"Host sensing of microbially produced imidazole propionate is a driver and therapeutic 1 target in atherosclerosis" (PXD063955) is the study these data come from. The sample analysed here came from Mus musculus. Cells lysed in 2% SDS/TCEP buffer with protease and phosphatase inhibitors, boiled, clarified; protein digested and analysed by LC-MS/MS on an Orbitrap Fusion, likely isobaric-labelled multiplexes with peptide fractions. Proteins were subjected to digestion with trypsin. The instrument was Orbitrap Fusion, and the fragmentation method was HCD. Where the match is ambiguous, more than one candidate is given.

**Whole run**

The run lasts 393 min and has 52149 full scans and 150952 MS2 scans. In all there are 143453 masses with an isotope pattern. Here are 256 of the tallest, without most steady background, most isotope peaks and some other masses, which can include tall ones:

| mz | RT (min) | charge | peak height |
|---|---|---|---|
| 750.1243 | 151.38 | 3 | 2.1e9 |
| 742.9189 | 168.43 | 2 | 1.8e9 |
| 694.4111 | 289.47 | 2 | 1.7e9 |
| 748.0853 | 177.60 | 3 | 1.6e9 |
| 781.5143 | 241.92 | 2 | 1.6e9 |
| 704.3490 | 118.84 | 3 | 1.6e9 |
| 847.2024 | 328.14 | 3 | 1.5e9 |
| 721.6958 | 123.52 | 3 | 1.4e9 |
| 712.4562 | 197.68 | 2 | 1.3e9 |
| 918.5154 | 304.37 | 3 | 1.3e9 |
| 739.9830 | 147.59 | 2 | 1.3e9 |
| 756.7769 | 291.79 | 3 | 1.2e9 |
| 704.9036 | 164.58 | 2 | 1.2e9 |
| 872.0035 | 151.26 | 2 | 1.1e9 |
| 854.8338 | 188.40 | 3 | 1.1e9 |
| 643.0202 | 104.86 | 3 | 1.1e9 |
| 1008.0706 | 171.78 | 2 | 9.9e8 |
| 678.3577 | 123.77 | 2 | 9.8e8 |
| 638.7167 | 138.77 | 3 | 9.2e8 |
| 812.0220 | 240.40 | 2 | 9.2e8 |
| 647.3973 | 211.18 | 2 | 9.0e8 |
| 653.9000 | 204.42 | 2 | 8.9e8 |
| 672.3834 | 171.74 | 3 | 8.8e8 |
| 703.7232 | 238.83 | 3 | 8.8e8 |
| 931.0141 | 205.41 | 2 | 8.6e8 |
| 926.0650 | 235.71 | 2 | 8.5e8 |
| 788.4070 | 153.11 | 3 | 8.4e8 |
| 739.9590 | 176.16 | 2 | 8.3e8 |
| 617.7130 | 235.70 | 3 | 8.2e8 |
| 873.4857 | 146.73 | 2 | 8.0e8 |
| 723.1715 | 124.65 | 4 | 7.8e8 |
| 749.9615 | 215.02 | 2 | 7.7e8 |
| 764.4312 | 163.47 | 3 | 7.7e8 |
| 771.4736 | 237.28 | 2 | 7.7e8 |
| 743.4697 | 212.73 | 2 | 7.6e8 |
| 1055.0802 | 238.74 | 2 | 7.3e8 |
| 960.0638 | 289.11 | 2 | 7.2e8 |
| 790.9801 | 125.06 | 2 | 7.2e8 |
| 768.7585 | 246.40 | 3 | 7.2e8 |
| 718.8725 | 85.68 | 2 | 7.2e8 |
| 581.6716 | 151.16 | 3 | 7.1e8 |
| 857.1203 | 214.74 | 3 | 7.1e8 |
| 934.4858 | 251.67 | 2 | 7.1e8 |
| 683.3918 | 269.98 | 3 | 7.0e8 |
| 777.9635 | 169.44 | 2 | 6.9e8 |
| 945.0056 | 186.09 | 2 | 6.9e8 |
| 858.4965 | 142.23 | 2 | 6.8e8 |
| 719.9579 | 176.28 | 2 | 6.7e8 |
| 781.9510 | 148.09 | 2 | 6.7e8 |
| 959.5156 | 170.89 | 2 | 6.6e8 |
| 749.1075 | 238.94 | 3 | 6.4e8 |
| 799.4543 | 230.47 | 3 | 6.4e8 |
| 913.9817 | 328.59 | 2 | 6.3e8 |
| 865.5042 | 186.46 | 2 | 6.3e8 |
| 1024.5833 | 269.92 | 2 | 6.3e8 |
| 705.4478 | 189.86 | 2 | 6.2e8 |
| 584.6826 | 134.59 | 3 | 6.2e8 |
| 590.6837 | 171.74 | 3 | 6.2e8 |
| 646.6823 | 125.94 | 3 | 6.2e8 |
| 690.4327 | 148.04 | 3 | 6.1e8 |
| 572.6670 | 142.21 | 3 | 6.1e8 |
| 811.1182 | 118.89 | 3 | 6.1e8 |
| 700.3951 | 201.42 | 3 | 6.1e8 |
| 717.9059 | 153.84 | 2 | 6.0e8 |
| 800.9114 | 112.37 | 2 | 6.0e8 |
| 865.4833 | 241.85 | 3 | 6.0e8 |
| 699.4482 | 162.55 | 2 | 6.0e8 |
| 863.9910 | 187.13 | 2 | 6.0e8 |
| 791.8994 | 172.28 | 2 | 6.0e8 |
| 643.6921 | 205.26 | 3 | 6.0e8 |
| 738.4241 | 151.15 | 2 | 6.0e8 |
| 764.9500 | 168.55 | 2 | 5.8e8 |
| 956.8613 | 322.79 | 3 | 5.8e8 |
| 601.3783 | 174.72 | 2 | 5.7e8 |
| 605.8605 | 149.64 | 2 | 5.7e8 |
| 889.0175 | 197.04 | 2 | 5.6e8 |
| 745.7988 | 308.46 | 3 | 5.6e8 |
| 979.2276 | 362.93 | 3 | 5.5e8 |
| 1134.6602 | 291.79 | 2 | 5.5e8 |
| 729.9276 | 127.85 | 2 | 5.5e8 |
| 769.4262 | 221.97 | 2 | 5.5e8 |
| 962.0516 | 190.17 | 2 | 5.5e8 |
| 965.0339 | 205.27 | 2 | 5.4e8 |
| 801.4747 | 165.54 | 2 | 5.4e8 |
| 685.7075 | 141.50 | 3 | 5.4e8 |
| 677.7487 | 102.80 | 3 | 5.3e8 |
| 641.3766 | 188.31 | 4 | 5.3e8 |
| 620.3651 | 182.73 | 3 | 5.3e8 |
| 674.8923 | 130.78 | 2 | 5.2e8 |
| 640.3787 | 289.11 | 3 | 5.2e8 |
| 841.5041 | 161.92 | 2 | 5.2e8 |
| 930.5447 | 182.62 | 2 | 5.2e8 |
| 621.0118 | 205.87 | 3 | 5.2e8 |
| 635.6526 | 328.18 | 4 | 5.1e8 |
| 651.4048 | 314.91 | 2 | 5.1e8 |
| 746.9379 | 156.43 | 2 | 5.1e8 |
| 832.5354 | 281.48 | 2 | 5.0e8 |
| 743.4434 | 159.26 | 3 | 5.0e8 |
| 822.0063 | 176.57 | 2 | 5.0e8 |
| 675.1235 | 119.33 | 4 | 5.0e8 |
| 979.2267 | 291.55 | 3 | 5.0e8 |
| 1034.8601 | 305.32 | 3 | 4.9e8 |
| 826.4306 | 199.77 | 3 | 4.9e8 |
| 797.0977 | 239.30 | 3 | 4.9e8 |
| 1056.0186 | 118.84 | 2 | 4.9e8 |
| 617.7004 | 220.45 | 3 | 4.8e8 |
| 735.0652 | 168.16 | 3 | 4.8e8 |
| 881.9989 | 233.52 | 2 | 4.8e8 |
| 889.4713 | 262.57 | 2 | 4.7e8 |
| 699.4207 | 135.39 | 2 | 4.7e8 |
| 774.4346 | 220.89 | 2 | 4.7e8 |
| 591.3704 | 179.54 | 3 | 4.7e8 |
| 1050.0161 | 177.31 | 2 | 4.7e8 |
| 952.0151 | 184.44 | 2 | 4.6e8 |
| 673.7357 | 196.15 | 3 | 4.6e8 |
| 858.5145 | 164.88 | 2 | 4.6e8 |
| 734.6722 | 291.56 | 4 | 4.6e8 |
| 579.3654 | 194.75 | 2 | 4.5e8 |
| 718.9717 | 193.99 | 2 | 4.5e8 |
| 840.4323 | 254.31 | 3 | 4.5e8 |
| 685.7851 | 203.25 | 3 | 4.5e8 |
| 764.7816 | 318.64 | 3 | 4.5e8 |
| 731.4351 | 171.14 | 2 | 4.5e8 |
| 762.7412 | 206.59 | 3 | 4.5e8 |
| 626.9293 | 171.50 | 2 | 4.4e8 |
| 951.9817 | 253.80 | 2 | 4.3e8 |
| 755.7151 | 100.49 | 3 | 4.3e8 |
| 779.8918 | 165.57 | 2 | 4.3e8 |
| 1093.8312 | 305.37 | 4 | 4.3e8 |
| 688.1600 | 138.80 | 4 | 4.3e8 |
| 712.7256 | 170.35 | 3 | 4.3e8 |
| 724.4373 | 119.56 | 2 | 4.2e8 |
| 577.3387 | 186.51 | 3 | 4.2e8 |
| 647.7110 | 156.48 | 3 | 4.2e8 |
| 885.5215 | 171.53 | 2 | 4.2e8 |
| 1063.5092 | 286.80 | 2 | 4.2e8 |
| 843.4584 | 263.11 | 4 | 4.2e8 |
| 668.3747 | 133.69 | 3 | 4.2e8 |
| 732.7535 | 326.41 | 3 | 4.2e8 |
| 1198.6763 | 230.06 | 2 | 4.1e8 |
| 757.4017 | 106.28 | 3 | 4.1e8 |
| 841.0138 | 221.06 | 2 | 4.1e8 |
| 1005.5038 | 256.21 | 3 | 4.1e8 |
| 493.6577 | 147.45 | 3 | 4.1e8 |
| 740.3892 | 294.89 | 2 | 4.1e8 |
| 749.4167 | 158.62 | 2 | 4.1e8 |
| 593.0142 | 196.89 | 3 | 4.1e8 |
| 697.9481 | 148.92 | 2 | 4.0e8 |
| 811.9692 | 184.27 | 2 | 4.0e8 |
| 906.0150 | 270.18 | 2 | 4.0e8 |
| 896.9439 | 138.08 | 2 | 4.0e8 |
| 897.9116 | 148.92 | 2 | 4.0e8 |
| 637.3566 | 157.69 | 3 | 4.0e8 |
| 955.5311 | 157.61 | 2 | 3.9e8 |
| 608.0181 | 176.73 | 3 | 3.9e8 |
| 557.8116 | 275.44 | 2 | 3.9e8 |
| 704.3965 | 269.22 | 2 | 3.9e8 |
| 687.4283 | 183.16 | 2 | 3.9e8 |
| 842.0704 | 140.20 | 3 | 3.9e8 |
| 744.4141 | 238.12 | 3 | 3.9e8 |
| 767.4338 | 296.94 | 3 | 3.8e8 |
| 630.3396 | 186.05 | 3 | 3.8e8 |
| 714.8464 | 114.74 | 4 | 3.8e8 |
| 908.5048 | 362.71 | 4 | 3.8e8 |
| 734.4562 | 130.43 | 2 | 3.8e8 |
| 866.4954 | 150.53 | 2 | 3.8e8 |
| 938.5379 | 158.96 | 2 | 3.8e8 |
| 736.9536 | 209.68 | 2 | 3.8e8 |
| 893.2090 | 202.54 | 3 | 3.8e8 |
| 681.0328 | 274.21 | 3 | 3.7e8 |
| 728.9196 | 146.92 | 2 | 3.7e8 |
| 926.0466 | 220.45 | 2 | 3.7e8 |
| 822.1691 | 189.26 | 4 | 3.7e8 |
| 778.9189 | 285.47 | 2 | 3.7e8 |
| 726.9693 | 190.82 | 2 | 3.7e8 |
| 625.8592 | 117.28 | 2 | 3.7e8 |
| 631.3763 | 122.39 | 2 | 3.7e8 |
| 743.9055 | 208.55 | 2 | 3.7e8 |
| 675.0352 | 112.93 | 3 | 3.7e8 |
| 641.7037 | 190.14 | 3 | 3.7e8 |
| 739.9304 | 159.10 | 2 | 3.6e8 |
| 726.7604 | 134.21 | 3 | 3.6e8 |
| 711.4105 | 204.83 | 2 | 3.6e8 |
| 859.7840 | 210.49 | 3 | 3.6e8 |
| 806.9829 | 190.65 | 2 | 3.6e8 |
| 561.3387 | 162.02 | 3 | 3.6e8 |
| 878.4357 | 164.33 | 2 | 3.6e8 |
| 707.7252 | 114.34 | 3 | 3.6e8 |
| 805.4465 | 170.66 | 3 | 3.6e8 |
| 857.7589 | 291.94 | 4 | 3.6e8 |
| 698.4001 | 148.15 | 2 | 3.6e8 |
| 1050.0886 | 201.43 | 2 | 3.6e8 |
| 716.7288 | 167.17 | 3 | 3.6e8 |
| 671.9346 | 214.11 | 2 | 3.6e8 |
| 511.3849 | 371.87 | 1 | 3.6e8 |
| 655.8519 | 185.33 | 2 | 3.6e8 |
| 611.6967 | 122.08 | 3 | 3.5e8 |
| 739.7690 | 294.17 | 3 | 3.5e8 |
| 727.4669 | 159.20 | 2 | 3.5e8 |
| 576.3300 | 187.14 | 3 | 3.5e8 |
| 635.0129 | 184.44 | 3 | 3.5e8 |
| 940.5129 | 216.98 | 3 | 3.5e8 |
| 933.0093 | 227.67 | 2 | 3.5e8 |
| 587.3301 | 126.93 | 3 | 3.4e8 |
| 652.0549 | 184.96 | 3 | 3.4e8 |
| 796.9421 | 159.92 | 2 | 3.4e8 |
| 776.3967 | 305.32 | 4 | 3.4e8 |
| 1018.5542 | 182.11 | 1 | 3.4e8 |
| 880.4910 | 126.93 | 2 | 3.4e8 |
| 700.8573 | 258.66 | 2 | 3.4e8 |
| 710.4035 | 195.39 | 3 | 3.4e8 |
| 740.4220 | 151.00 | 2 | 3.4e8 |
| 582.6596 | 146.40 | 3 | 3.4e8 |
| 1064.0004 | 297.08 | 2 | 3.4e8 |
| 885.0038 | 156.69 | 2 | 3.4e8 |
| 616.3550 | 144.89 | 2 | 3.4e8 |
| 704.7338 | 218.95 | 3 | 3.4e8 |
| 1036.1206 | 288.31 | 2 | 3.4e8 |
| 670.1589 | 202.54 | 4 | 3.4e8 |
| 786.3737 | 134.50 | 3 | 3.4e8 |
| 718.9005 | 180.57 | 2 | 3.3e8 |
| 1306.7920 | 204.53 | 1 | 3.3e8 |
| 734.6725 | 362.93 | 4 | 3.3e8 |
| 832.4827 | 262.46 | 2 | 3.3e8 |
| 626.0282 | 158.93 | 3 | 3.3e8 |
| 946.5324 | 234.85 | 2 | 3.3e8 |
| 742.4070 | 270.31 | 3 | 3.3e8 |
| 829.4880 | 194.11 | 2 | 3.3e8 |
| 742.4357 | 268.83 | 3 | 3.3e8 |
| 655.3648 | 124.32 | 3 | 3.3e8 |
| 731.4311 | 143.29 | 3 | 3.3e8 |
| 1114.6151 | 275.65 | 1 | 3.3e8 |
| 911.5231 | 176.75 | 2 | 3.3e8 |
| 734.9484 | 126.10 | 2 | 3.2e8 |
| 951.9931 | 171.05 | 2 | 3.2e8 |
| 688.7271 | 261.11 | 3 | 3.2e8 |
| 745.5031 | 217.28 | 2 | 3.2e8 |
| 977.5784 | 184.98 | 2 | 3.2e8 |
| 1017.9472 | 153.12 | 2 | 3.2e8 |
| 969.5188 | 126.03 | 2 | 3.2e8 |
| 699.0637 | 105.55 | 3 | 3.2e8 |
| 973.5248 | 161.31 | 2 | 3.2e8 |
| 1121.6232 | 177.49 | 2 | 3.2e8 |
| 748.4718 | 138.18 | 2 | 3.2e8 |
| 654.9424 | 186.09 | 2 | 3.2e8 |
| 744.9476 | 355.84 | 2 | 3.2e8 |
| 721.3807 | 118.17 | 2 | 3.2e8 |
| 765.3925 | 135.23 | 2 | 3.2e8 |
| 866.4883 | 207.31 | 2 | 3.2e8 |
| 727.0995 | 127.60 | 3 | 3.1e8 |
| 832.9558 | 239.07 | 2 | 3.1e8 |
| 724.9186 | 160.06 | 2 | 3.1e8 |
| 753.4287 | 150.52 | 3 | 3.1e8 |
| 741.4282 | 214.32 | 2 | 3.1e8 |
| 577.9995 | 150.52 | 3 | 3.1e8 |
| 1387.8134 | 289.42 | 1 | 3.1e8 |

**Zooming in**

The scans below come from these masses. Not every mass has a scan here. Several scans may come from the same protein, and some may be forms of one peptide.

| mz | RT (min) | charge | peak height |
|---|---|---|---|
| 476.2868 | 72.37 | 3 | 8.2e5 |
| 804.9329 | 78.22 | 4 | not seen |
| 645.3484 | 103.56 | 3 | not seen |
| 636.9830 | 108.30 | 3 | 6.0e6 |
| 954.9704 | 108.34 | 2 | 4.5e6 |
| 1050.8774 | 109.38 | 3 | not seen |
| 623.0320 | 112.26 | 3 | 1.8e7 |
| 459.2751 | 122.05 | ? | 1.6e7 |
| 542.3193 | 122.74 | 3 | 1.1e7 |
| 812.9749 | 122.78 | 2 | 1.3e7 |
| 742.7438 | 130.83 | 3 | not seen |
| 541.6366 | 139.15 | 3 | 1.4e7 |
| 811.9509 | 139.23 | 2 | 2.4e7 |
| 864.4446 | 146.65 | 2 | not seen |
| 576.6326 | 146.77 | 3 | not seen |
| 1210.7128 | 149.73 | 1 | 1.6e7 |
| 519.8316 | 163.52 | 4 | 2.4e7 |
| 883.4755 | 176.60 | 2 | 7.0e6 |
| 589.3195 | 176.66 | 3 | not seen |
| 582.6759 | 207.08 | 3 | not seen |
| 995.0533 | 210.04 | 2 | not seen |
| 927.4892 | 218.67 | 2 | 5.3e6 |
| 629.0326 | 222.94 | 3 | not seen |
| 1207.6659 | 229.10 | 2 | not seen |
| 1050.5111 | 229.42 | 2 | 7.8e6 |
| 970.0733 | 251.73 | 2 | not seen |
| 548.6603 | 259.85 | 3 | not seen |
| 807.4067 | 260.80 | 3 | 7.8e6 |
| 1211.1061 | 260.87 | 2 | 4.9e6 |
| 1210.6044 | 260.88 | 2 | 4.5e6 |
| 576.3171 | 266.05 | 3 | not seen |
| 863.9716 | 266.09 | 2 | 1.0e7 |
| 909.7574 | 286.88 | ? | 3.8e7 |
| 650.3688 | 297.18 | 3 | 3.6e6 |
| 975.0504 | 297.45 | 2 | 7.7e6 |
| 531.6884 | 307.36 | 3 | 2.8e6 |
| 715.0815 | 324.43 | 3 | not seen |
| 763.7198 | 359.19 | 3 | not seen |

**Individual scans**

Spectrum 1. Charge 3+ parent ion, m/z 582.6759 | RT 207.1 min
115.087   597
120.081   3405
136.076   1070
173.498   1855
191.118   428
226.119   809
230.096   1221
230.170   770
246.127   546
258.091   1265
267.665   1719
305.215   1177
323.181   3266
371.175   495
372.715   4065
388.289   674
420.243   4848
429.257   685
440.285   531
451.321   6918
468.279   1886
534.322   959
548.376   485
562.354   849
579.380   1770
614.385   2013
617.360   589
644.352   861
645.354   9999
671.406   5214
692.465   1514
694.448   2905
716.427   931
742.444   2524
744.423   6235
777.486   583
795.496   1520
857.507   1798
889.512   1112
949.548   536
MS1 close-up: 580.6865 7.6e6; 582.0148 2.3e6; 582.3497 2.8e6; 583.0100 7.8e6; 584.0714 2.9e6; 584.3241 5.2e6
Top candidate: [TMTpro]-DPQVLFAGYK[TMTpro] (99%)
Source protein: DNA-directed RNA polymerase II subunit RPB11 (Polr2j, O08740)
What each peak is:
y1	451.321
y2	614.385
y3	671.406
y4	742.444
y5	889.512
b1	420.243
b3	645.354
b4	744.423
b5	857.507
a3	617.360
a4	716.427
internal PQ	226.119
imm. F	120.081
imm. Y	136.076
cleaved tag	305.215

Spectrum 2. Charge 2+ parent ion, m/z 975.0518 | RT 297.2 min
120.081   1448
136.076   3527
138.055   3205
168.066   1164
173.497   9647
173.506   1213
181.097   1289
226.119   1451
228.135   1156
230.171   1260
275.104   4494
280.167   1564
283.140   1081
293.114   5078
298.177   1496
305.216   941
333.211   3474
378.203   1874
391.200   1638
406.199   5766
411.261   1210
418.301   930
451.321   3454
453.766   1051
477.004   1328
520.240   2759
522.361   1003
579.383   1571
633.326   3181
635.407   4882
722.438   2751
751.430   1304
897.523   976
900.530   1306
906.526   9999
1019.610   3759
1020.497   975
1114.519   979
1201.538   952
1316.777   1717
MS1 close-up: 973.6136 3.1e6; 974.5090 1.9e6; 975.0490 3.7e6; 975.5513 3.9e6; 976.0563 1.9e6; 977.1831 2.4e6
Top candidate: [Acetyl]-SYINLPTVLPSSPSK[TMTpro] (99%)
Source protein: Thymidine kinase, cytosolic (Tk1, P04184)
What each peak is:
y1	451.321
y3	635.407
y4	722.438
y6	906.526
y7	1019.610
y10	1316.777
b2	293.114
b3	406.199
b4	520.240
b5	633.326
b2-18	275.104
a3	378.203
internal IN	228.135
internal PTV-18	280.167
internal PTV	298.177
internal YIN	391.200
internal LPTV	411.261
imm. Y	136.076
cleaved tag	305.216

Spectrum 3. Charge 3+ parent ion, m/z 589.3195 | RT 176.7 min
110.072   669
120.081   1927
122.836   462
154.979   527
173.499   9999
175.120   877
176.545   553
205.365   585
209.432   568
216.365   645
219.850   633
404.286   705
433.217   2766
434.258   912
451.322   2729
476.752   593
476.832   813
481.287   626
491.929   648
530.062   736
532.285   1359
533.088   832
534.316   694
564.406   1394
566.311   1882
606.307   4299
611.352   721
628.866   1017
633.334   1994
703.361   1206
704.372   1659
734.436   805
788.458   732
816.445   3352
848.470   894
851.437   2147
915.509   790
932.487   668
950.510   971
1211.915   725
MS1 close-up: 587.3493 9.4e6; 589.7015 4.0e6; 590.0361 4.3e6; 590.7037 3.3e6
Top candidate: [TMTpro]-EGDPLVFATVGSNR (99%)
Source protein: Polycomb protein EED (Eed, Q921E6)
What each peak is:
y1	175.120
y4	433.217
y5	532.285
y6	633.334
y7	704.372
y8	851.437
y9	950.510
b1	434.258
b3	606.307
b4	703.361
b5	816.445
b6	915.509
imm. F	120.081

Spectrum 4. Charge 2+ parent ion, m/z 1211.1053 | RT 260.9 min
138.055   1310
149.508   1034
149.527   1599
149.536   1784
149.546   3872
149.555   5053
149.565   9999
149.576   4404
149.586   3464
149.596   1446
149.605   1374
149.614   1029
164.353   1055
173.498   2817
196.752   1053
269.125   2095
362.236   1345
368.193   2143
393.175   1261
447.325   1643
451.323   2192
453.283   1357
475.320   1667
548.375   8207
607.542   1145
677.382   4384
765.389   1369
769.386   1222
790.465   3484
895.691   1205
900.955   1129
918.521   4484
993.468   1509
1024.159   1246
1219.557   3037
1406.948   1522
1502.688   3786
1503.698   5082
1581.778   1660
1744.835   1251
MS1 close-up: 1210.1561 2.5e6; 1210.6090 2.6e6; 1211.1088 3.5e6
Top candidate: [TMTpro]-GLSDLQPWPEQMAIAC[Carbamidomethyl]GSR at M+1 (90%)
Source protein: Dolichyl-phosphate beta-glucosyltransferase (Alg5, Q9DB25)
What each peak is:
y9	993.468
y11	1219.557
y13	1502.688
b1	362.236
b2	475.320
b4	677.382
b5	790.465
b6	918.521
a2	447.325
y13 13C	1503.698

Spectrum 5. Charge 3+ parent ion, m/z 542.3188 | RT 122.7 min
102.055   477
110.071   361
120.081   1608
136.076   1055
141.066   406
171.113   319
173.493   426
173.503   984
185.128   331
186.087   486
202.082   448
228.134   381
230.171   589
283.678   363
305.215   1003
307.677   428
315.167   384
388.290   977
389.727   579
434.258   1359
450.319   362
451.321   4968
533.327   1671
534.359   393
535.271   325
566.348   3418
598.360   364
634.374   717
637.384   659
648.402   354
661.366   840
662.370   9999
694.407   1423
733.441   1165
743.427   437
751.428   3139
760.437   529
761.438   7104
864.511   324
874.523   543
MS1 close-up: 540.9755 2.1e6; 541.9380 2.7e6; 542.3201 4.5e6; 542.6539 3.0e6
Top candidate: [TMTpro]-EVEVIGGADK[TMTpro] (99%)
Source protein: Thymidine kinase, cytosolic (Tk1, P04184)
What each peak is:
y1	451.321
y2	566.348
y2(2+)	283.678
y3	637.384
y4	694.407
y5	751.428
y6	864.511
b1	434.258
b2	533.327
b3	662.370
b4	761.438
b5	874.523
b4-18	743.427
a3	634.374
a4	733.441
internal IG	171.113
internal GGA	186.087
internal IGG	228.134
imm. E	102.055
cleaved tag	305.215

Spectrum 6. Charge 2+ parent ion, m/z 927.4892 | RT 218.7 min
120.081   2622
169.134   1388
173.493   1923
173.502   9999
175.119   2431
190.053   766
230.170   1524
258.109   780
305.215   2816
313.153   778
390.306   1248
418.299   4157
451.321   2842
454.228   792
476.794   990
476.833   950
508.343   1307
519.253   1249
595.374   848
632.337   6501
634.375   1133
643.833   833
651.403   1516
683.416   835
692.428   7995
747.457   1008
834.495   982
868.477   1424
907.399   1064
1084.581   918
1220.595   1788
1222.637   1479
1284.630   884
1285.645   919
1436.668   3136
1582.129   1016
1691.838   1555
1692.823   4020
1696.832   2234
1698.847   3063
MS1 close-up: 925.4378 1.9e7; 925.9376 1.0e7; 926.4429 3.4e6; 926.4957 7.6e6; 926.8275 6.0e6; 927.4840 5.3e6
Top candidate: [TMTpro]-ISELSLC[Carbamidomethyl]DLAGSER (99%)
Source protein: Kinesin-like protein KIF20A (Kif20a, P97329)
What each peak is:
y1	175.119
y5	519.253
y6	632.337
y8	907.399
y11	1220.595
y13	1436.668
b1	418.299
b3	634.375
b4	747.457
b5	834.495
b8	1222.637
a1	390.306
cleaved tag	305.215

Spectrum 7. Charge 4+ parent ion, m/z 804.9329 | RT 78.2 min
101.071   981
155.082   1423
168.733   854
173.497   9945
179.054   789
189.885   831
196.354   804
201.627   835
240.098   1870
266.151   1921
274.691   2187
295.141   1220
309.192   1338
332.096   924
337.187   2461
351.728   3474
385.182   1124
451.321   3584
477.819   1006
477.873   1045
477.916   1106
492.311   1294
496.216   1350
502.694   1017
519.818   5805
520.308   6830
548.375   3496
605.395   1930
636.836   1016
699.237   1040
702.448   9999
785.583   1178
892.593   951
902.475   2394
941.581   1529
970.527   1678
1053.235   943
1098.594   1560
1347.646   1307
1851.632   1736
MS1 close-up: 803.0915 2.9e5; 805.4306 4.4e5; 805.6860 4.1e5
Top candidate: [TMTpro]-GGTPPQQQQQQQQQPGASPPAAPGPK[TMTpro] (90%)
Source protein: Glutaminase kidney isoform, mitochondrial (Gls, D3Z7P3)
What each peak is:
y1	451.321
y2	548.375
y2(2+)	274.691
y3	605.395
y4	702.448
y4(2+)	351.728
y7	941.581
y8(2+)	519.818
b3	520.308
b7	970.527
b8	1098.594
a3	492.311
internal PG	155.082
internal PPA	266.151
internal PPAA	337.187
internal QQQ	385.182
imm. Q	101.071

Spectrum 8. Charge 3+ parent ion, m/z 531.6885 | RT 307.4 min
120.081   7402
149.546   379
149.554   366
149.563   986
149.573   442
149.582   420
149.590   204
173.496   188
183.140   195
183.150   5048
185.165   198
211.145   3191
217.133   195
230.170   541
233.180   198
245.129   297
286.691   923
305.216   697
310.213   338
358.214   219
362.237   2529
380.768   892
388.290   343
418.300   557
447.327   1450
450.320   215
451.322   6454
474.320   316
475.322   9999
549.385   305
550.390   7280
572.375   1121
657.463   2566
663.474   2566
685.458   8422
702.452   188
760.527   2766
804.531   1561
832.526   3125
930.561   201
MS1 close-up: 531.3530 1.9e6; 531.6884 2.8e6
Top candidate: no confident match

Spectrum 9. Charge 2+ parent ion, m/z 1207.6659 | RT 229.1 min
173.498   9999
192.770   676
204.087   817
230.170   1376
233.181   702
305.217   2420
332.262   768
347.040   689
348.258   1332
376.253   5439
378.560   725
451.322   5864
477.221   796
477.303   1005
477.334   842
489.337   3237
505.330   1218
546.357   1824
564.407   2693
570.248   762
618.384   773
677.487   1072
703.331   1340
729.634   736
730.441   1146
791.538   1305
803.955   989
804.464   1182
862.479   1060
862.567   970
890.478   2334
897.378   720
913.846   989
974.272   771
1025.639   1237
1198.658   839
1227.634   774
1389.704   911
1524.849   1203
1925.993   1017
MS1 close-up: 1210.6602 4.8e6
Top candidate: [TMTpro]-ALGPSC[Carbamidomethyl]PSSEVYANLIK[TMTpro] (99%)
Source protein: 2'-5'-oligoadenylate synthase-like protein 1 (Oasl1, Q8VI94)
What each peak is:
y1	451.322
y2	564.407
y3	677.487
y4	791.538
y5	862.567
y6	1025.639
y11	1524.849
y15	1925.993
b1	376.253
b2	489.337
b3	546.357
b5	730.441
b6	890.478
b11	1389.704
a1	348.258
a6	862.479
parent-18(2+)	1198.658
cleaved tag	305.217

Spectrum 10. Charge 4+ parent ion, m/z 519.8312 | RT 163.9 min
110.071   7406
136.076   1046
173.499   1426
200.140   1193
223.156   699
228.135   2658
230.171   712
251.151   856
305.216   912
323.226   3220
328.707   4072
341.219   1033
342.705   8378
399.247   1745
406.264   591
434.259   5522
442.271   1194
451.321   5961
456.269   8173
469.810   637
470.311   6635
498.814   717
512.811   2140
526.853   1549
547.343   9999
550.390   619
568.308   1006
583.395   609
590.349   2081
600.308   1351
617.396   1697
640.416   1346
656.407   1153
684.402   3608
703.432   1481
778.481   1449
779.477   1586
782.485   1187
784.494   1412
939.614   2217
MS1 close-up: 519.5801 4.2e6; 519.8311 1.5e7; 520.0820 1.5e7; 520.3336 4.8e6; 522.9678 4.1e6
Top candidate: unidentified

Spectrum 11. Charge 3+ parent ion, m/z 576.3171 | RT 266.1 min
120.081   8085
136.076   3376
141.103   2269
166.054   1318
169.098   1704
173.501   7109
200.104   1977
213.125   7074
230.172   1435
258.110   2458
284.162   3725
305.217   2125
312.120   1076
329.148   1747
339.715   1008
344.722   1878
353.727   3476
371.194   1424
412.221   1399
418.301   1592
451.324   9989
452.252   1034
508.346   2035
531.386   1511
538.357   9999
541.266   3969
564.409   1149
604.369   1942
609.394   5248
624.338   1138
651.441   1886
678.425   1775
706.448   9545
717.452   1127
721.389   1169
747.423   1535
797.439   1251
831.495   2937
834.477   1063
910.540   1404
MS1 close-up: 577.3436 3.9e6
Top candidate: [Acetyl]-AVAQELYGFPASK[TMTpro] (99%)
Source protein: 2'-5'-oligoadenylate synthase-like protein 1 (Oasl1, Q8VI94)
What each peak is:
y1	451.324
y2	538.357
y3	609.394
y4	706.448
y4(2+)	353.727
y6	910.540
b2	213.125
b3	284.162
b4	412.221
b5	541.266
y4-18(2+)	344.722
internal PA-28	141.103
internal PA	169.098
internal AQ	200.104
internal QE	258.110
internal AQE	329.148
internal QEL	371.194
imm. F	120.081
imm. Y	136.076
cleaved tag	305.217

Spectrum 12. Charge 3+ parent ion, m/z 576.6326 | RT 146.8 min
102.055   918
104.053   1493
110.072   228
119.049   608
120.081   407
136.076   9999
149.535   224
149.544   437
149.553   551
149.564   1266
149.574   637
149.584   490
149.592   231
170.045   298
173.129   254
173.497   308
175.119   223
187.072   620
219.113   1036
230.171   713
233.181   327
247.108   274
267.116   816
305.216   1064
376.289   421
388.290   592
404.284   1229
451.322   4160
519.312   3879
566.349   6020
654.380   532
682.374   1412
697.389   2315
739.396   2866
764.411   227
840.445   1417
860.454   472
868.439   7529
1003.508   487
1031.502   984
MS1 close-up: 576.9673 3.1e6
Top candidate: [TMTpro]-VDYGEYMDK[TMTpro] (99%)
Source protein: Single-stranded DNA-binding protein, mitochondrial (Ssbp1, Q9CYR0)
What each peak is:
y1	451.322
y2	566.349
y3	697.389
y4	860.454
b1	404.284
b2	519.312
b3	682.374
b4	739.396
b5	868.439
b6	1031.502
a1	376.289
a3	654.380
a5	840.445
a6	1003.508
internal GE	187.072
imm. E	102.055
imm. M	104.053
imm. Y	136.076
cleaved tag	305.216

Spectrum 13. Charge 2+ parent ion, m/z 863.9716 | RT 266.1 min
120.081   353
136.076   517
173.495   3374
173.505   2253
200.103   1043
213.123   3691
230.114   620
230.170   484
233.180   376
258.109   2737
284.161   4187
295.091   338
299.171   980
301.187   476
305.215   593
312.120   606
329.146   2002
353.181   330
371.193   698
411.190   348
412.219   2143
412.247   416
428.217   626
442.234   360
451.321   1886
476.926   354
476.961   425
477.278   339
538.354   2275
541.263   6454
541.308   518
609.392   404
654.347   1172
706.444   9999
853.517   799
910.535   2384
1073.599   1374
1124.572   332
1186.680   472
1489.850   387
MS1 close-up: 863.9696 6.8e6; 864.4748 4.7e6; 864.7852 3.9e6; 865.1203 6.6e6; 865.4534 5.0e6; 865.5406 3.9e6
The same neutral mass as scan 11, in a different charge state and at about the same time. Recurring here: scan 11's b3, b4, b5, y1, y2, y3, y4 and y6.
Top candidate: [Acetyl]-AVAQELYGFPASK[TMTpro] (99%)
Source protein: 2'-5'-oligoadenylate synthase-like protein 1 (Oasl1, Q8VI94)
What each peak is:
y1	451.321
y2	538.354
y3	609.392
y4	706.444
y5	853.517
y6	910.535
y7	1073.599
y8	1186.680
b2	213.123
b3	284.161
b4	412.219
b5	541.263
b6	654.347
internal AQ	200.103
internal QE-28	230.114
internal QE	258.109
internal VAQ	299.171
internal AQE	329.146
internal QEL-18	353.181
internal QEL	371.193
internal VAQE	428.217
internal AQEL	442.234
imm. F	120.081
imm. Y	136.076
cleaved tag	305.215

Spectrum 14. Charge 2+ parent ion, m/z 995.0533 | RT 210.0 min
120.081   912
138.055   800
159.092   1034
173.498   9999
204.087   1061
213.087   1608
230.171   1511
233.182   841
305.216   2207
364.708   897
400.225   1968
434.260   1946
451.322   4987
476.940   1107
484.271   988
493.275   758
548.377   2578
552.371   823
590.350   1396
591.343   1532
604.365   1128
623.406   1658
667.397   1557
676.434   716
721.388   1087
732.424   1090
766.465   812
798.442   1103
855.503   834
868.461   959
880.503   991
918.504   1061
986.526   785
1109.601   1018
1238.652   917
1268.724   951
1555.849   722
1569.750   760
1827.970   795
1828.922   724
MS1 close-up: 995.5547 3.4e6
Top candidate: [TMTpro]-EGVMFQIEQATK[TMTpro] (99%)
Source protein: Mammalian ependymin-related protein 1 (Epdr1, Q99M71)
What each peak is:
y1	451.322
y2	552.371
y3	623.406
y5	880.503
y8	1268.724
y11	1555.849
b1	434.260
b3	590.350
b4	721.388
b5	868.461
b7	1109.601
b8	1238.652
imm. F	120.081
cleaved tag	305.216

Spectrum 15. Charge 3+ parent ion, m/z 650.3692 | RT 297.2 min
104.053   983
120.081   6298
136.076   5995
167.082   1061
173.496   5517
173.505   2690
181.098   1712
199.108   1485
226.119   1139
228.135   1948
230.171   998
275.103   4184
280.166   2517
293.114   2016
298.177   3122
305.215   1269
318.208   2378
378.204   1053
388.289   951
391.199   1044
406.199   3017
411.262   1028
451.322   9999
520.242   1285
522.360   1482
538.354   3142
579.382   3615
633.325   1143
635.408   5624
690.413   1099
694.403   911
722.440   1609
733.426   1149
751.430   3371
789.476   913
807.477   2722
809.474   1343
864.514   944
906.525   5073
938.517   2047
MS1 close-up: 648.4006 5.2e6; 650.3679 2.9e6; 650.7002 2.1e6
The same neutral mass as scan 2, at another charge and at about the same time. Shared peaks include that scan's b2, b3, b4, b5, y1, y3, y4 and y6.
Top candidate: [Acetyl]-SYINLPTVLPSSPSK[TMTpro] (99%)
Source protein: Thymidine kinase, cytosolic (Tk1, P04184)
What each peak is:
y1	451.322
y2	538.354
y3	635.408
y3(2+)	318.208
y4	722.440
y5	809.474
y6	906.525
b2	293.114
b3	406.199
b4	520.242
b5	633.325
b2-18	275.103
a3	378.204
internal PT-18	181.098
internal PT	199.108
internal IN	228.135
internal PTV-18	280.166
internal PTV	298.177
internal YIN	391.199
internal LPTV	411.262
imm. Y	136.076
cleaved tag	305.215

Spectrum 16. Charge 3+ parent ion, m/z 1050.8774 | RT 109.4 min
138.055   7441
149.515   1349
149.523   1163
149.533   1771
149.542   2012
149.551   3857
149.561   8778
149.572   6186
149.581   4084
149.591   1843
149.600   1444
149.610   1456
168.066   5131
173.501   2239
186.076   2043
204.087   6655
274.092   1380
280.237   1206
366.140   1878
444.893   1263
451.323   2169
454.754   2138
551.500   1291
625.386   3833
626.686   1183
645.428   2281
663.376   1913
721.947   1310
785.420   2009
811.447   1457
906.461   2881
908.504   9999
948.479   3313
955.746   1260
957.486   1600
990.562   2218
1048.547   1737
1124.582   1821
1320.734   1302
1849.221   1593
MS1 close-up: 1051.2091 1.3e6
Top candidate: [TMTpro]-MK[TMTpro]VENDENNETLSEPGESSK[TMTpro] at M+1 (85%)
Source protein: Swi5-dependent recombination DNA repair protein 1 homolog (Sfr1, Q8BP27)
What each peak is:
y1	451.323
y3	625.386
y5	811.447
y6	908.504
y6(2+)	454.754
y8	1124.582
b6(2+)	663.376
b10(2+)	906.461
b11-17(2+)	948.479

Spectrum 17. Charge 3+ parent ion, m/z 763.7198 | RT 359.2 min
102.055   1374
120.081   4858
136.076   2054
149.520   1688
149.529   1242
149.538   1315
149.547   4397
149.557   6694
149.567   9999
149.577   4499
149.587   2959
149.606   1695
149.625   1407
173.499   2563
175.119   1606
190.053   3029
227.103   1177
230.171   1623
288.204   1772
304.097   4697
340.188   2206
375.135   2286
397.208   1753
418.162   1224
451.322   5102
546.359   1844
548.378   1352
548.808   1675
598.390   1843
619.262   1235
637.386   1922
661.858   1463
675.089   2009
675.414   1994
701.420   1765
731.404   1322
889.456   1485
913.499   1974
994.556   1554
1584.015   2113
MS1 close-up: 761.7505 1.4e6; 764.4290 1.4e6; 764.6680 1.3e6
Top candidate: [Acetyl]-M[Oxidation]NAPPAFESFLLFEGEK[TMTpro] (65%)
Source protein: DNA-directed RNA polymerase II subunit RPB11 (Polr2j, O08740), if the peptide is right
What each peak is:
y1	451.322
y3	637.386
y5	913.499
b1	190.053
b2	304.097
b3	375.135
imm. E	102.055
imm. F	120.081

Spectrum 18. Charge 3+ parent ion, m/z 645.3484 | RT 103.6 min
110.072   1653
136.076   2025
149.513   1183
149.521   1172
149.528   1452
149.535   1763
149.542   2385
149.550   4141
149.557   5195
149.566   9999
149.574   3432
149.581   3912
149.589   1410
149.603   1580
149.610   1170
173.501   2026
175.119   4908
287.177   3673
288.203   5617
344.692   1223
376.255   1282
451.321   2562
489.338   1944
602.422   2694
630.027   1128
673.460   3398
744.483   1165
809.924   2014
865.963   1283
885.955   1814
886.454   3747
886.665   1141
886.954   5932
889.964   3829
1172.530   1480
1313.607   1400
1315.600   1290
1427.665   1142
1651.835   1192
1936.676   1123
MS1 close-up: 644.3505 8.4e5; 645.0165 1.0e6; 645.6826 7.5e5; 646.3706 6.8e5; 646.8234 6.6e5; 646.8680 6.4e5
Top candidate: [TMTpro]-ALLAANEEEDREIR at M+1 (98%)
Source protein: Nucleolar MIF4G domain-containing protein 1 (Nom1, Q3UFM5)
What each peak is:
y1	175.119
y2	288.203
y4(2+)	287.177
y5(2+)	344.692
b1	376.255
b2	489.338
b3	602.422
b4	673.460
y9-17	1172.530
y11-18	1313.607
y12-17	1427.665

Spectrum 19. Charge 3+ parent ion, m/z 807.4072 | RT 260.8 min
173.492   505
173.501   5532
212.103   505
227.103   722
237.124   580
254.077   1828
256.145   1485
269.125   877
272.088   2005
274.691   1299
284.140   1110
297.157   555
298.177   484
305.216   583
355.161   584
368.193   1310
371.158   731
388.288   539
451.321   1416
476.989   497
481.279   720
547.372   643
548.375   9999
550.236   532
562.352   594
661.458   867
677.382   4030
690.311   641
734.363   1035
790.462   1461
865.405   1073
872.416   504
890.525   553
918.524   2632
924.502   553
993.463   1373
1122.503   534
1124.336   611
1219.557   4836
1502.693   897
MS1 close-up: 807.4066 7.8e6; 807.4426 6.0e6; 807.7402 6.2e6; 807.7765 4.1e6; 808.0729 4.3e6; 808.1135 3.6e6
Top candidate: [TMTpro]-GLSDLQPWPEQMAIAC[Carbamidomethyl]GSR (99%)
Source protein: Dolichyl-phosphate beta-glucosyltransferase (Alg5, Q9DB25)
What each peak is:
y5	550.236
y7	734.363
y8	865.405
y9	993.463
y10	1122.503
y11	1219.557
y13	1502.693
y15(2+)	872.416
b3	562.352
b4	677.382
b5	790.462
b6	918.524
a6	890.525
internal PEQ	355.161
cleaved tag	305.216

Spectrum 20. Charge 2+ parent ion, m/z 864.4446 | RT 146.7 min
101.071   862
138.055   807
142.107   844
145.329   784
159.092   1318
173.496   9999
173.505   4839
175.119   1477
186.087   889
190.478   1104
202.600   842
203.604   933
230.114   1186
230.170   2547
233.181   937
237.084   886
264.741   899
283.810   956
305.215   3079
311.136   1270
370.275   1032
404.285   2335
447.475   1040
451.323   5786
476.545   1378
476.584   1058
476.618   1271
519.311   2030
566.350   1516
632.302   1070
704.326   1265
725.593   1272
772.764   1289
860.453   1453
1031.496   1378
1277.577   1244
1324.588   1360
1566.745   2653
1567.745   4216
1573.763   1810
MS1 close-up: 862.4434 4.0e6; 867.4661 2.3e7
Same neutral mass as scan 12, at another charge and at about the same time. Shared peaks include scan 12's b1, b2, b6, y1, y2 and y4.
Top candidate: [TMTpro]-VDYGEYMDK[TMTpro] (99%)
Source protein: Single-stranded DNA-binding protein, mitochondrial (Ssbp1, Q9CYR0)
What each peak is:
y1	451.323
y2	566.350
y4	860.453
b1	404.285
b2	519.311
b6	1031.496
b8	1277.577
cleaved tag	305.215

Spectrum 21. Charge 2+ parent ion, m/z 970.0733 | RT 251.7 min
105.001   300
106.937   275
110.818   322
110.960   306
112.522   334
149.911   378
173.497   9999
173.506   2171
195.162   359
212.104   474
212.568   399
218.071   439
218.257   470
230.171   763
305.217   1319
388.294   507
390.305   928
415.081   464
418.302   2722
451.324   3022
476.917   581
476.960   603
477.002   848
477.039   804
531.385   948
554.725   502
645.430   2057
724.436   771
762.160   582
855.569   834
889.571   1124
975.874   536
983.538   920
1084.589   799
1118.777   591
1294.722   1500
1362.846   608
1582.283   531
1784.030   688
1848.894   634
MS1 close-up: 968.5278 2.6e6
Top candidate: [TMTpro]-IINPITMQC[Carbamidomethyl]IK[TMTpro] (99%)
Source protein: Polycomb protein EED (Eed, Q921E6)
What each peak is:
y1	451.324
y3	724.436
y5	983.538
y6	1084.589
y8	1294.722
b1	418.302
b2	531.385
b3	645.430
b5	855.569
a1	390.305
cleaved tag	305.217

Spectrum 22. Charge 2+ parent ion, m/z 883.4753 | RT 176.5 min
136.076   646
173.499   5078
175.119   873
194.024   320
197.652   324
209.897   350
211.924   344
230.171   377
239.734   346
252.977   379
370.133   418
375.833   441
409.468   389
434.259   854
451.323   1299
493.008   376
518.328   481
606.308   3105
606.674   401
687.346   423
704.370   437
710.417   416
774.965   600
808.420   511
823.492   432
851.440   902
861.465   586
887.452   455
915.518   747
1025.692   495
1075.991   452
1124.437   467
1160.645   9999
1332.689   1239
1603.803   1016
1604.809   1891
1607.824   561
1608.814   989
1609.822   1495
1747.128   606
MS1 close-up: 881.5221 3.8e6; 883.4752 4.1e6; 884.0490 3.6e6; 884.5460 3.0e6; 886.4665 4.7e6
Same neutral mass as scan 3, at another charge and at about the same time. The peaks in common include that scan's b1, b3, b6, y1, y7 and y8.
Top candidate: [TMTpro]-EGDPLVFATVGSNR (90%)
Source protein: Polycomb protein EED (Eed, Q921E6)
What each peak is:
y1	175.119
y7	704.370
y8	851.440
y11	1160.645
y13	1332.689
b1	434.259
b3	606.308
b6	915.518
y7-17	687.346

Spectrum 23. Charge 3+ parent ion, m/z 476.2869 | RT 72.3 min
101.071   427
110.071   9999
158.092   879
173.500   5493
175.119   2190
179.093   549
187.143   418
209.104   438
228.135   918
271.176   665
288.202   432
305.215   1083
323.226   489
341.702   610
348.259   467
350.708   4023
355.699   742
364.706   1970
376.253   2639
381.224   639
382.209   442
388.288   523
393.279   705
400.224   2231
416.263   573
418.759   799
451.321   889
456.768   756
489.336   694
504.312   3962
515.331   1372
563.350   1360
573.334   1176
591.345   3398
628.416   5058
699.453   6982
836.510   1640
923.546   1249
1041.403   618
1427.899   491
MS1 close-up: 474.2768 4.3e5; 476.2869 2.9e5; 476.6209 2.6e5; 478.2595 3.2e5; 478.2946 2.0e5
Top candidate: [TMTpro]-AQSHALVQLR (99%)
Source protein: G-patch domain and KOW motifs-containing protein (Gpkow, Q56A08)
What each peak is:
y1	175.119
y2	288.202
y3	416.263
y4	515.331
y5	628.416
y6	699.453
y7	836.510
y7(2+)	418.759
y8	923.546
b1	376.253
b2	504.312
b3	591.345
b4(2+)	364.706
b5(2+)	400.224
b6(2+)	456.768
y1-17	158.092
y2-17	271.176
b3-18	573.334
b4-18(2+)	355.699
a1	348.259
a3	563.350
internal HA	209.104
internal VQ	228.135
imm. Q	101.071
imm. H	110.071
cleaved tag	305.215

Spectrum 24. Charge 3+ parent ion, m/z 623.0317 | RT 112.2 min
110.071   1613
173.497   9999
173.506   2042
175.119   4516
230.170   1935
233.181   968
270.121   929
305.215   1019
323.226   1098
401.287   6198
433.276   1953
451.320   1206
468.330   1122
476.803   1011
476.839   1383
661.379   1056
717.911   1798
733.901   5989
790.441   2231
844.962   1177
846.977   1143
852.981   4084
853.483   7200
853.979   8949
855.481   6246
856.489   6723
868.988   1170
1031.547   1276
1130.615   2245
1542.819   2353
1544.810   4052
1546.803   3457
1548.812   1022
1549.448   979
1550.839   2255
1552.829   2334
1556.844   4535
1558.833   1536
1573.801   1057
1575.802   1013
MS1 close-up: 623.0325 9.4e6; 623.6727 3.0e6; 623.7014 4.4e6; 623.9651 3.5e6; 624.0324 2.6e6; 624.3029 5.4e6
Top candidate: [TMTpro]-QVEEK[TMTpro]EDLLR (98%)
Source protein: Swi5-dependent recombination DNA repair protein 1 homolog (Sfr1, Q8BP27)
What each peak is:
y1	175.119
y3	401.287
y9(2+)	717.911
b1	433.276
b3	661.379
b4	790.441
b7(2+)	733.901
b9(2+)	846.977
cleaved tag	305.215

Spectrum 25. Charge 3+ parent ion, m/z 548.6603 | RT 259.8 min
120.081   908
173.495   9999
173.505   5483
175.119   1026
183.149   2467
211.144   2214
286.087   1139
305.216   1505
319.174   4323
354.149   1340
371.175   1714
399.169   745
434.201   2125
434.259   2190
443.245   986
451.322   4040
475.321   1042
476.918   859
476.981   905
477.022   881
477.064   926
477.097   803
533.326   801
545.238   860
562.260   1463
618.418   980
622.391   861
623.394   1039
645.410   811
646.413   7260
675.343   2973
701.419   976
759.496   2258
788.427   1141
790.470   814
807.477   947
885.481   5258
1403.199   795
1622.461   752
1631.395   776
Top candidate: [TMTpro]-ELVIPLIQN[Deamidated]GSR (98%)
Source protein: G-patch domain and KOW motifs-containing protein (Gpkow, Q56A08)
What each peak is:
y1	175.119
y3	319.174
y4	434.201
y5	562.260
y6	675.343
y7	788.427
y8	885.481
y8(2+)	443.245
b1	434.259
b3	646.413
b4	759.496
y5-17	545.238
a3	618.418
internal IP-28	183.149
internal IP	211.144
cleaved tag	305.216

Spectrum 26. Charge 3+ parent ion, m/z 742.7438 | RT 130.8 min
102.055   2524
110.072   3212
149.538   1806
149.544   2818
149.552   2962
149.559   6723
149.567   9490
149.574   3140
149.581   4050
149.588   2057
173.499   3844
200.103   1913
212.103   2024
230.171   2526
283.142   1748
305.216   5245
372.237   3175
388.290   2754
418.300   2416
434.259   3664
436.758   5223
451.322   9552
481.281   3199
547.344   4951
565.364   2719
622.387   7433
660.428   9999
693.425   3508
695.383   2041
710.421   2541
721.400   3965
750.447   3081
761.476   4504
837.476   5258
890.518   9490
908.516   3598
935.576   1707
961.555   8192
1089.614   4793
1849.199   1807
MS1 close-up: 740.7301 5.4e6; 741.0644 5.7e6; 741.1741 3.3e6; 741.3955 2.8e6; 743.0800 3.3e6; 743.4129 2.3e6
Top candidate: [TMTpro]-ELITEAQTQASGAGNK[TMTpro] (99%)
Source protein: Nucleolar MIF4G domain-containing protein 1 (Nom1, Q3UFM5)
What each peak is:
y1	451.322
y2	565.364
y3	622.387
y4	693.425
y5	750.447
y6	837.476
y7	908.516
b1	434.259
b2	547.344
b3	660.428
b4	761.476
b5	890.518
b6	961.555
b7	1089.614
internal AQ	200.103
imm. E	102.055
cleaved tag	305.216

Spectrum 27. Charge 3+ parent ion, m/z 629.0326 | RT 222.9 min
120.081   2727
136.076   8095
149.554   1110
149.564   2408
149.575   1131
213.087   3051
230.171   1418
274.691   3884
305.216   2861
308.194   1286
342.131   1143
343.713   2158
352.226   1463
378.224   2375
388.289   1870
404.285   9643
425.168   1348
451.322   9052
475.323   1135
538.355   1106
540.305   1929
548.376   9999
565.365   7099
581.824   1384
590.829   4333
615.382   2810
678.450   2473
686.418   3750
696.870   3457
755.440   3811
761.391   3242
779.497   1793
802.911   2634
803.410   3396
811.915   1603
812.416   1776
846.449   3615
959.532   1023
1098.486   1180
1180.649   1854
Top candidate: [TMTpro]-VPNAC[Carbamidomethyl]LFTINK[TMTpro] (99%)
Source protein: DNA-directed RNA polymerase II subunit RPB11 (Polr2j, O08740)
What each peak is:
y1	451.322
y2	565.365
y3	678.450
y4	779.497
b1	404.285
b3	615.382
b4	686.418
b5	846.449
b6	959.532
imm. F	120.081
cleaved tag	305.216

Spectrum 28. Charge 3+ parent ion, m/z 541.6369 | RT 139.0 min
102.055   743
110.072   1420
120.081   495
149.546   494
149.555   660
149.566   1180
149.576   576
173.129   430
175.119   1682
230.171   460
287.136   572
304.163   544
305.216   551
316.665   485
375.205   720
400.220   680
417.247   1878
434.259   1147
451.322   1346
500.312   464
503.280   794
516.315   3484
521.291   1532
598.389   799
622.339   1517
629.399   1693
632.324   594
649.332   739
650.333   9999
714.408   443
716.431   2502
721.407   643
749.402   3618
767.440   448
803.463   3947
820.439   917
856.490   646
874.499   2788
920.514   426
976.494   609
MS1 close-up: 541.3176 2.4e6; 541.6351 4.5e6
Top candidate: [TMTpro]-ESEVASSLVLER (99%)
Source protein: Single-stranded DNA-binding protein, mitochondrial (Ssbp1, Q9CYR0)
What each peak is:
y1	175.119
y2	304.163
y3	417.247
y4	516.315
y5	629.399
y6	716.431
y7	803.463
y8	874.499
b1	434.259
b2	521.291
b3	650.333
b4	749.402
b5	820.439
y2-17	287.136
y3-17	400.220
y8-18	856.490
b2-18	503.280
b3-18	632.324
b7-18	976.494
a3	622.339
a4	721.407
imm. E	102.055
cleaved tag	305.216

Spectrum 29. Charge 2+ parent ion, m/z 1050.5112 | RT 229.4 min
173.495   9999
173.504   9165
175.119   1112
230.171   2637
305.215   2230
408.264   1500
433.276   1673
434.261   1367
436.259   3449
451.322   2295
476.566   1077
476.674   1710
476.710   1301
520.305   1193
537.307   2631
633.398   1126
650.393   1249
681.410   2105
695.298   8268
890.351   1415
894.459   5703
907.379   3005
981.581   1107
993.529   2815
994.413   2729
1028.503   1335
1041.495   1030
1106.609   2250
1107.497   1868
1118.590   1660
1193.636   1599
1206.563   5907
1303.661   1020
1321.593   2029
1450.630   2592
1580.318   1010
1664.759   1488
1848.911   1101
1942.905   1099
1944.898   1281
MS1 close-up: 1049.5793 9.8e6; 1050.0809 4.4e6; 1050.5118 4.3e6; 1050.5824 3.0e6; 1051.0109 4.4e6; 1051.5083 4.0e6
Top candidate: [TMTpro]-MTIEDVLSPDTC[Carbamidomethyl]VC[Carbamidomethyl]R (99%)
Source protein: G-patch domain and KOW motifs-containing protein (Gpkow, Q56A08)
What each peak is:
y1	175.119
y5	695.298
y7	907.379
y8	994.413
y9	1107.497
y10	1206.563
y11	1321.593
y12	1450.630
y14	1664.759
b1	436.259
b2	537.307
b3	650.393
b5	894.459
b6	993.529
b7	1106.609
b8	1193.636
y7-17	890.351
a1	408.264
parent-18(2+)	1041.495
cleaved tag	305.215

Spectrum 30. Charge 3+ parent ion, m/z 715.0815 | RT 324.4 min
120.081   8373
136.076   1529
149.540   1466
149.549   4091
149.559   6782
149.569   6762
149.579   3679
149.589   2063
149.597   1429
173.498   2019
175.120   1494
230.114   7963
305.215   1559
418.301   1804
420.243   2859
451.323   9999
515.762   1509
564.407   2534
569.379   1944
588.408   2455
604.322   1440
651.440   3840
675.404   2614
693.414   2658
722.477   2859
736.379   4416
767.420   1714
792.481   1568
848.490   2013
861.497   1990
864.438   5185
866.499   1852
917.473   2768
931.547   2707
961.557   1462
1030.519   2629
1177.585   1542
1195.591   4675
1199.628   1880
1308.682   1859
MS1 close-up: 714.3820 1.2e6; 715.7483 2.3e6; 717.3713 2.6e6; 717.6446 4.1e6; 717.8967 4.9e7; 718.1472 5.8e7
Top candidate: [Acetyl]-AFPHLQQPSFLLASLK[TMTpro] (99%)
Source protein: Sphingomyelin phosphodiesterase 4 (Smpd4, Q6ZPR5)
What each peak is:
y1	451.323
y2	564.407
y3	651.440
y4	722.477
b6	736.379
b7	864.438
b10	1195.591
b11	1308.682
b9-18	1030.519
b9-18(2+)	515.762
b10-18	1177.585
internal PHLQQ	604.322
imm. F	120.081
cleaved tag	305.215

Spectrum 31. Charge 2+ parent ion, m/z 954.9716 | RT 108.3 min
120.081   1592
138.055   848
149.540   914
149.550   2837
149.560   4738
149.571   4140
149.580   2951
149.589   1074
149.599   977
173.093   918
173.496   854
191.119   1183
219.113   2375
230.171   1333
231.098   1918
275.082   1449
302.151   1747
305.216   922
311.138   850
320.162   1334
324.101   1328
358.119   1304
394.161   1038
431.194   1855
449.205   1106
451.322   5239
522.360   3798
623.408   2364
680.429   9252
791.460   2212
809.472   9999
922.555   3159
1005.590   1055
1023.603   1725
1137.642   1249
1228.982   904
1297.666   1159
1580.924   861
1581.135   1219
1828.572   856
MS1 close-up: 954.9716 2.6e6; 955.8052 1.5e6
Top candidate: FATEYC[Carbamidomethyl]NTIEGTAK[TMTpro] (99%)
Source protein: Dynamin-1-like protein (Dnm1l, Q8K1M6)
What each peak is:
y1	451.322
y2	522.360
y3	623.408
y4	680.429
y5	809.472
y6	922.555
y7	1023.603
y8	1137.642
b2	219.113
b3	320.162
b4	449.205
y5-18	791.460
y7-18	1005.590
b3-18	302.151
b4-18	431.194
a2	191.119
internal AT	173.093
internal TE	231.098
internal C[Carbamidomethyl]N	275.082
internal YC[Carbamidomethyl]	324.101
internal TEY	394.161
imm. F	120.081
cleaved tag	305.216

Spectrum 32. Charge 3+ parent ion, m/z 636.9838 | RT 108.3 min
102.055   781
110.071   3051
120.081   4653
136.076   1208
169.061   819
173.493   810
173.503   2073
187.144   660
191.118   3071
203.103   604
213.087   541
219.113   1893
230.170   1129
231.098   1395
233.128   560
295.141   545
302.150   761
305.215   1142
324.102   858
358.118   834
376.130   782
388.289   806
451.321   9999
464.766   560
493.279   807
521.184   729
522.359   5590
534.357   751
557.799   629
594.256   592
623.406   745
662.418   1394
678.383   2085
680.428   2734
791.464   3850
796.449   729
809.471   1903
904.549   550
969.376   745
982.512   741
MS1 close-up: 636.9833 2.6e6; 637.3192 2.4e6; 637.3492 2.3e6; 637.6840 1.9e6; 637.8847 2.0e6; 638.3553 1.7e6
Same neutral mass as scan 31, at another charge and at about the same time. The peaks in common include scan 31's b2, y1, y2, y3, y4 and y5.
Top candidate: FATEYC[Carbamidomethyl]NTIEGTAK[TMTpro] (90%)
Source protein: Dynamin-1-like protein (Dnm1l, Q8K1M6)
What each peak is:
y1	451.321
y2	522.359
y3	623.406
y4	680.428
y5	809.471
b2	219.113
y4-18	662.418
y5-18	791.464
y6-18	904.549
b3-18	302.150
b5-18	594.256
b8-18	969.376
a2	191.118
internal TE-28	203.103
internal TE-18	213.087
internal TE	231.098
internal YC[Carbamidomethyl]	324.102
internal C[Carbamidomethyl]NT-18	358.118
internal C[Carbamidomethyl]NT	376.130
imm. E	102.055
imm. F	120.081
imm. Y	136.076
cleaved tag	305.215

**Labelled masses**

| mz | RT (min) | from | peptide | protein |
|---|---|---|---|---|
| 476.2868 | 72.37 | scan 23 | [TMTpro]-AQSHALVQLR | Gpkow |
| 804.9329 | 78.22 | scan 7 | [TMTpro]-GGTPPQQQQQQQQQPGASPPAAPGPK[TMTpro] | Gls |
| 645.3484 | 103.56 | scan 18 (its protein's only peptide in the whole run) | [TMTpro]-ALLAANEEEDREIR at M+1 | Nom1 (rests on one peptide) |
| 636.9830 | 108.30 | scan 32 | FATEYC[Carbamidomethyl]NTIEGTAK[TMTpro] | Dnm1l |
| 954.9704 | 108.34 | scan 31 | FATEYC[Carbamidomethyl]NTIEGTAK[TMTpro] | Dnm1l |
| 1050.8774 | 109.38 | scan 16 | [TMTpro]-MK[TMTpro]VENDENNETLSEPGESSK[TMTpro] at M+1 | Sfr1 |
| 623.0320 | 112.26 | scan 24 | [TMTpro]-QVEEK[TMTpro]EDLLR | Sfr1 |
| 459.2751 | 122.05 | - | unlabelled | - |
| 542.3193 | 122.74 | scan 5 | [TMTpro]-EVEVIGGADK[TMTpro] | Tk1 |
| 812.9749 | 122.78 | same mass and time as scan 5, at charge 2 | [TMTpro]-EVEVIGGADK[TMTpro] | Tk1 |
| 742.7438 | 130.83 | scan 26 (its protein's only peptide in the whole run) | [TMTpro]-ELITEAQTQASGAGNK[TMTpro] | Nom1 (rests on one peptide) |
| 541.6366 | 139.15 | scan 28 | [TMTpro]-ESEVASSLVLER | Ssbp1 |
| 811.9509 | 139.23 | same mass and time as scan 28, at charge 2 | [TMTpro]-ESEVASSLVLER | Ssbp1 |
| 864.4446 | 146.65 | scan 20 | [TMTpro]-VDYGEYMDK[TMTpro] | Ssbp1 |
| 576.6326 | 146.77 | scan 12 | [TMTpro]-VDYGEYMDK[TMTpro] | Ssbp1 |
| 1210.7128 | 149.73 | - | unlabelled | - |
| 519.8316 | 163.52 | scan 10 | unlabelled | - |
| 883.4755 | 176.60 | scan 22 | [TMTpro]-EGDPLVFATVGSNR | Eed |
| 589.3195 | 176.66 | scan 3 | [TMTpro]-EGDPLVFATVGSNR | Eed |
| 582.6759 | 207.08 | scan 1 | [TMTpro]-DPQVLFAGYK[TMTpro] | Polr2j |
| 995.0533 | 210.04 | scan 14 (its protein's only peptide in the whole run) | [TMTpro]-EGVMFQIEQATK[TMTpro] | Epdr1 (rests on one peptide) |
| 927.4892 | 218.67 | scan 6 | [TMTpro]-ISELSLC[Carbamidomethyl]DLAGSER | Kif20a |
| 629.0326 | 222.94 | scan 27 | [TMTpro]-VPNAC[Carbamidomethyl]LFTINK[TMTpro] | Polr2j |
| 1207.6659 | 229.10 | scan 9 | [TMTpro]-ALGPSC[Carbamidomethyl]PSSEVYANLIK[TMTpro] | Oasl1 |
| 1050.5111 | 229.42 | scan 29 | [TMTpro]-MTIEDVLSPDTC[Carbamidomethyl]VC[Carbamidomethyl]R | Gpkow |
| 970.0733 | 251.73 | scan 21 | [TMTpro]-IINPITMQC[Carbamidomethyl]IK[TMTpro] | Eed |
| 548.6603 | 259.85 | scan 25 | [TMTpro]-ELVIPLIQN[Deamidated]GSR | Gpkow |
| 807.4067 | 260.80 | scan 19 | [TMTpro]-GLSDLQPWPEQMAIAC[Carbamidomethyl]GSR | Alg5 |
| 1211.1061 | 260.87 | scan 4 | [TMTpro]-GLSDLQPWPEQMAIAC[Carbamidomethyl]GSR at M+1 | Alg5 |
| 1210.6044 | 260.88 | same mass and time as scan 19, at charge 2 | [TMTpro]-GLSDLQPWPEQMAIAC[Carbamidomethyl]GSR | Alg5 |
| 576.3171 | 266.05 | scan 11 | [Acetyl]-AVAQELYGFPASK[TMTpro] | Oasl1 |
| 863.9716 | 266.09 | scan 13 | [Acetyl]-AVAQELYGFPASK[TMTpro] | Oasl1 |
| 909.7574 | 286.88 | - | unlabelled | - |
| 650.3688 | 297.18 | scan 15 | [Acetyl]-SYINLPTVLPSSPSK[TMTpro] | Tk1 |
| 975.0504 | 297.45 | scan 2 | [Acetyl]-SYINLPTVLPSSPSK[TMTpro] | Tk1 |
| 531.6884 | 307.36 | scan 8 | unlabelled | - |
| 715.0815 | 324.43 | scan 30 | [Acetyl]-AFPHLQQPSFLLASLK[TMTpro] | Smpd4 |
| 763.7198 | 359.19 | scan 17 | [Acetyl]-M[Oxidation]NAPPAFESFLLFEGEK[TMTpro] (uncertain) | Polr2j, if the peptide is right |

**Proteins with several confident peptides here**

- Scans 1 and 27: 2 peptides of DNA-directed RNA polymerase II subunit RPB11 (Polr2j, O08740). These scans cover residues 27-37 and 53-62 of its 117 residues. Scan 17 may belong here too.
- Scans 2, 5 and 15: 2 peptides of Thymidine kinase, cytosolic (Tk1, P04184). These scans cover residues 2-16 and 171-180 of its 233 residues.
- Scans 3, 21 and 22: 2 peptides of Polycomb protein EED (Eed, Q921E6). These scans cover residues 107-120 and 174-184 of its 441 residues.
- Scans 9, 11 and 13: 2 peptides of 2'-5'-oligoadenylate synthase-like protein 1 (Oasl1, Q8VI94). These scans cover residues 2-14 and 159-175 of its 511 residues.
- Scans 12, 20 and 28: 2 peptides of Single-stranded DNA-binding protein, mitochondrial (Ssbp1, Q9CYR0). These scans cover residues 17-28 and 114-122 of its 152 residues.
- Scans 16 and 24: 2 peptides of Swi5-dependent recombination DNA repair protein 1 homolog (Sfr1, Q8BP27). These scans cover residues 151-170 and 235-244 of its 319 residues.
- Scans 18 and 26: 2 peptides of Nucleolar MIF4G domain-containing protein 1 (Nom1, Q3UFM5). These scans cover residues 178-191 and 517-532 of its 854 residues.
- Scans 23, 25 and 29: 3 peptides of G-patch domain and KOW motifs-containing protein (Gpkow, Q56A08). These scans cover residues 66-77, 393-407 and 454-463 of its 488 residues.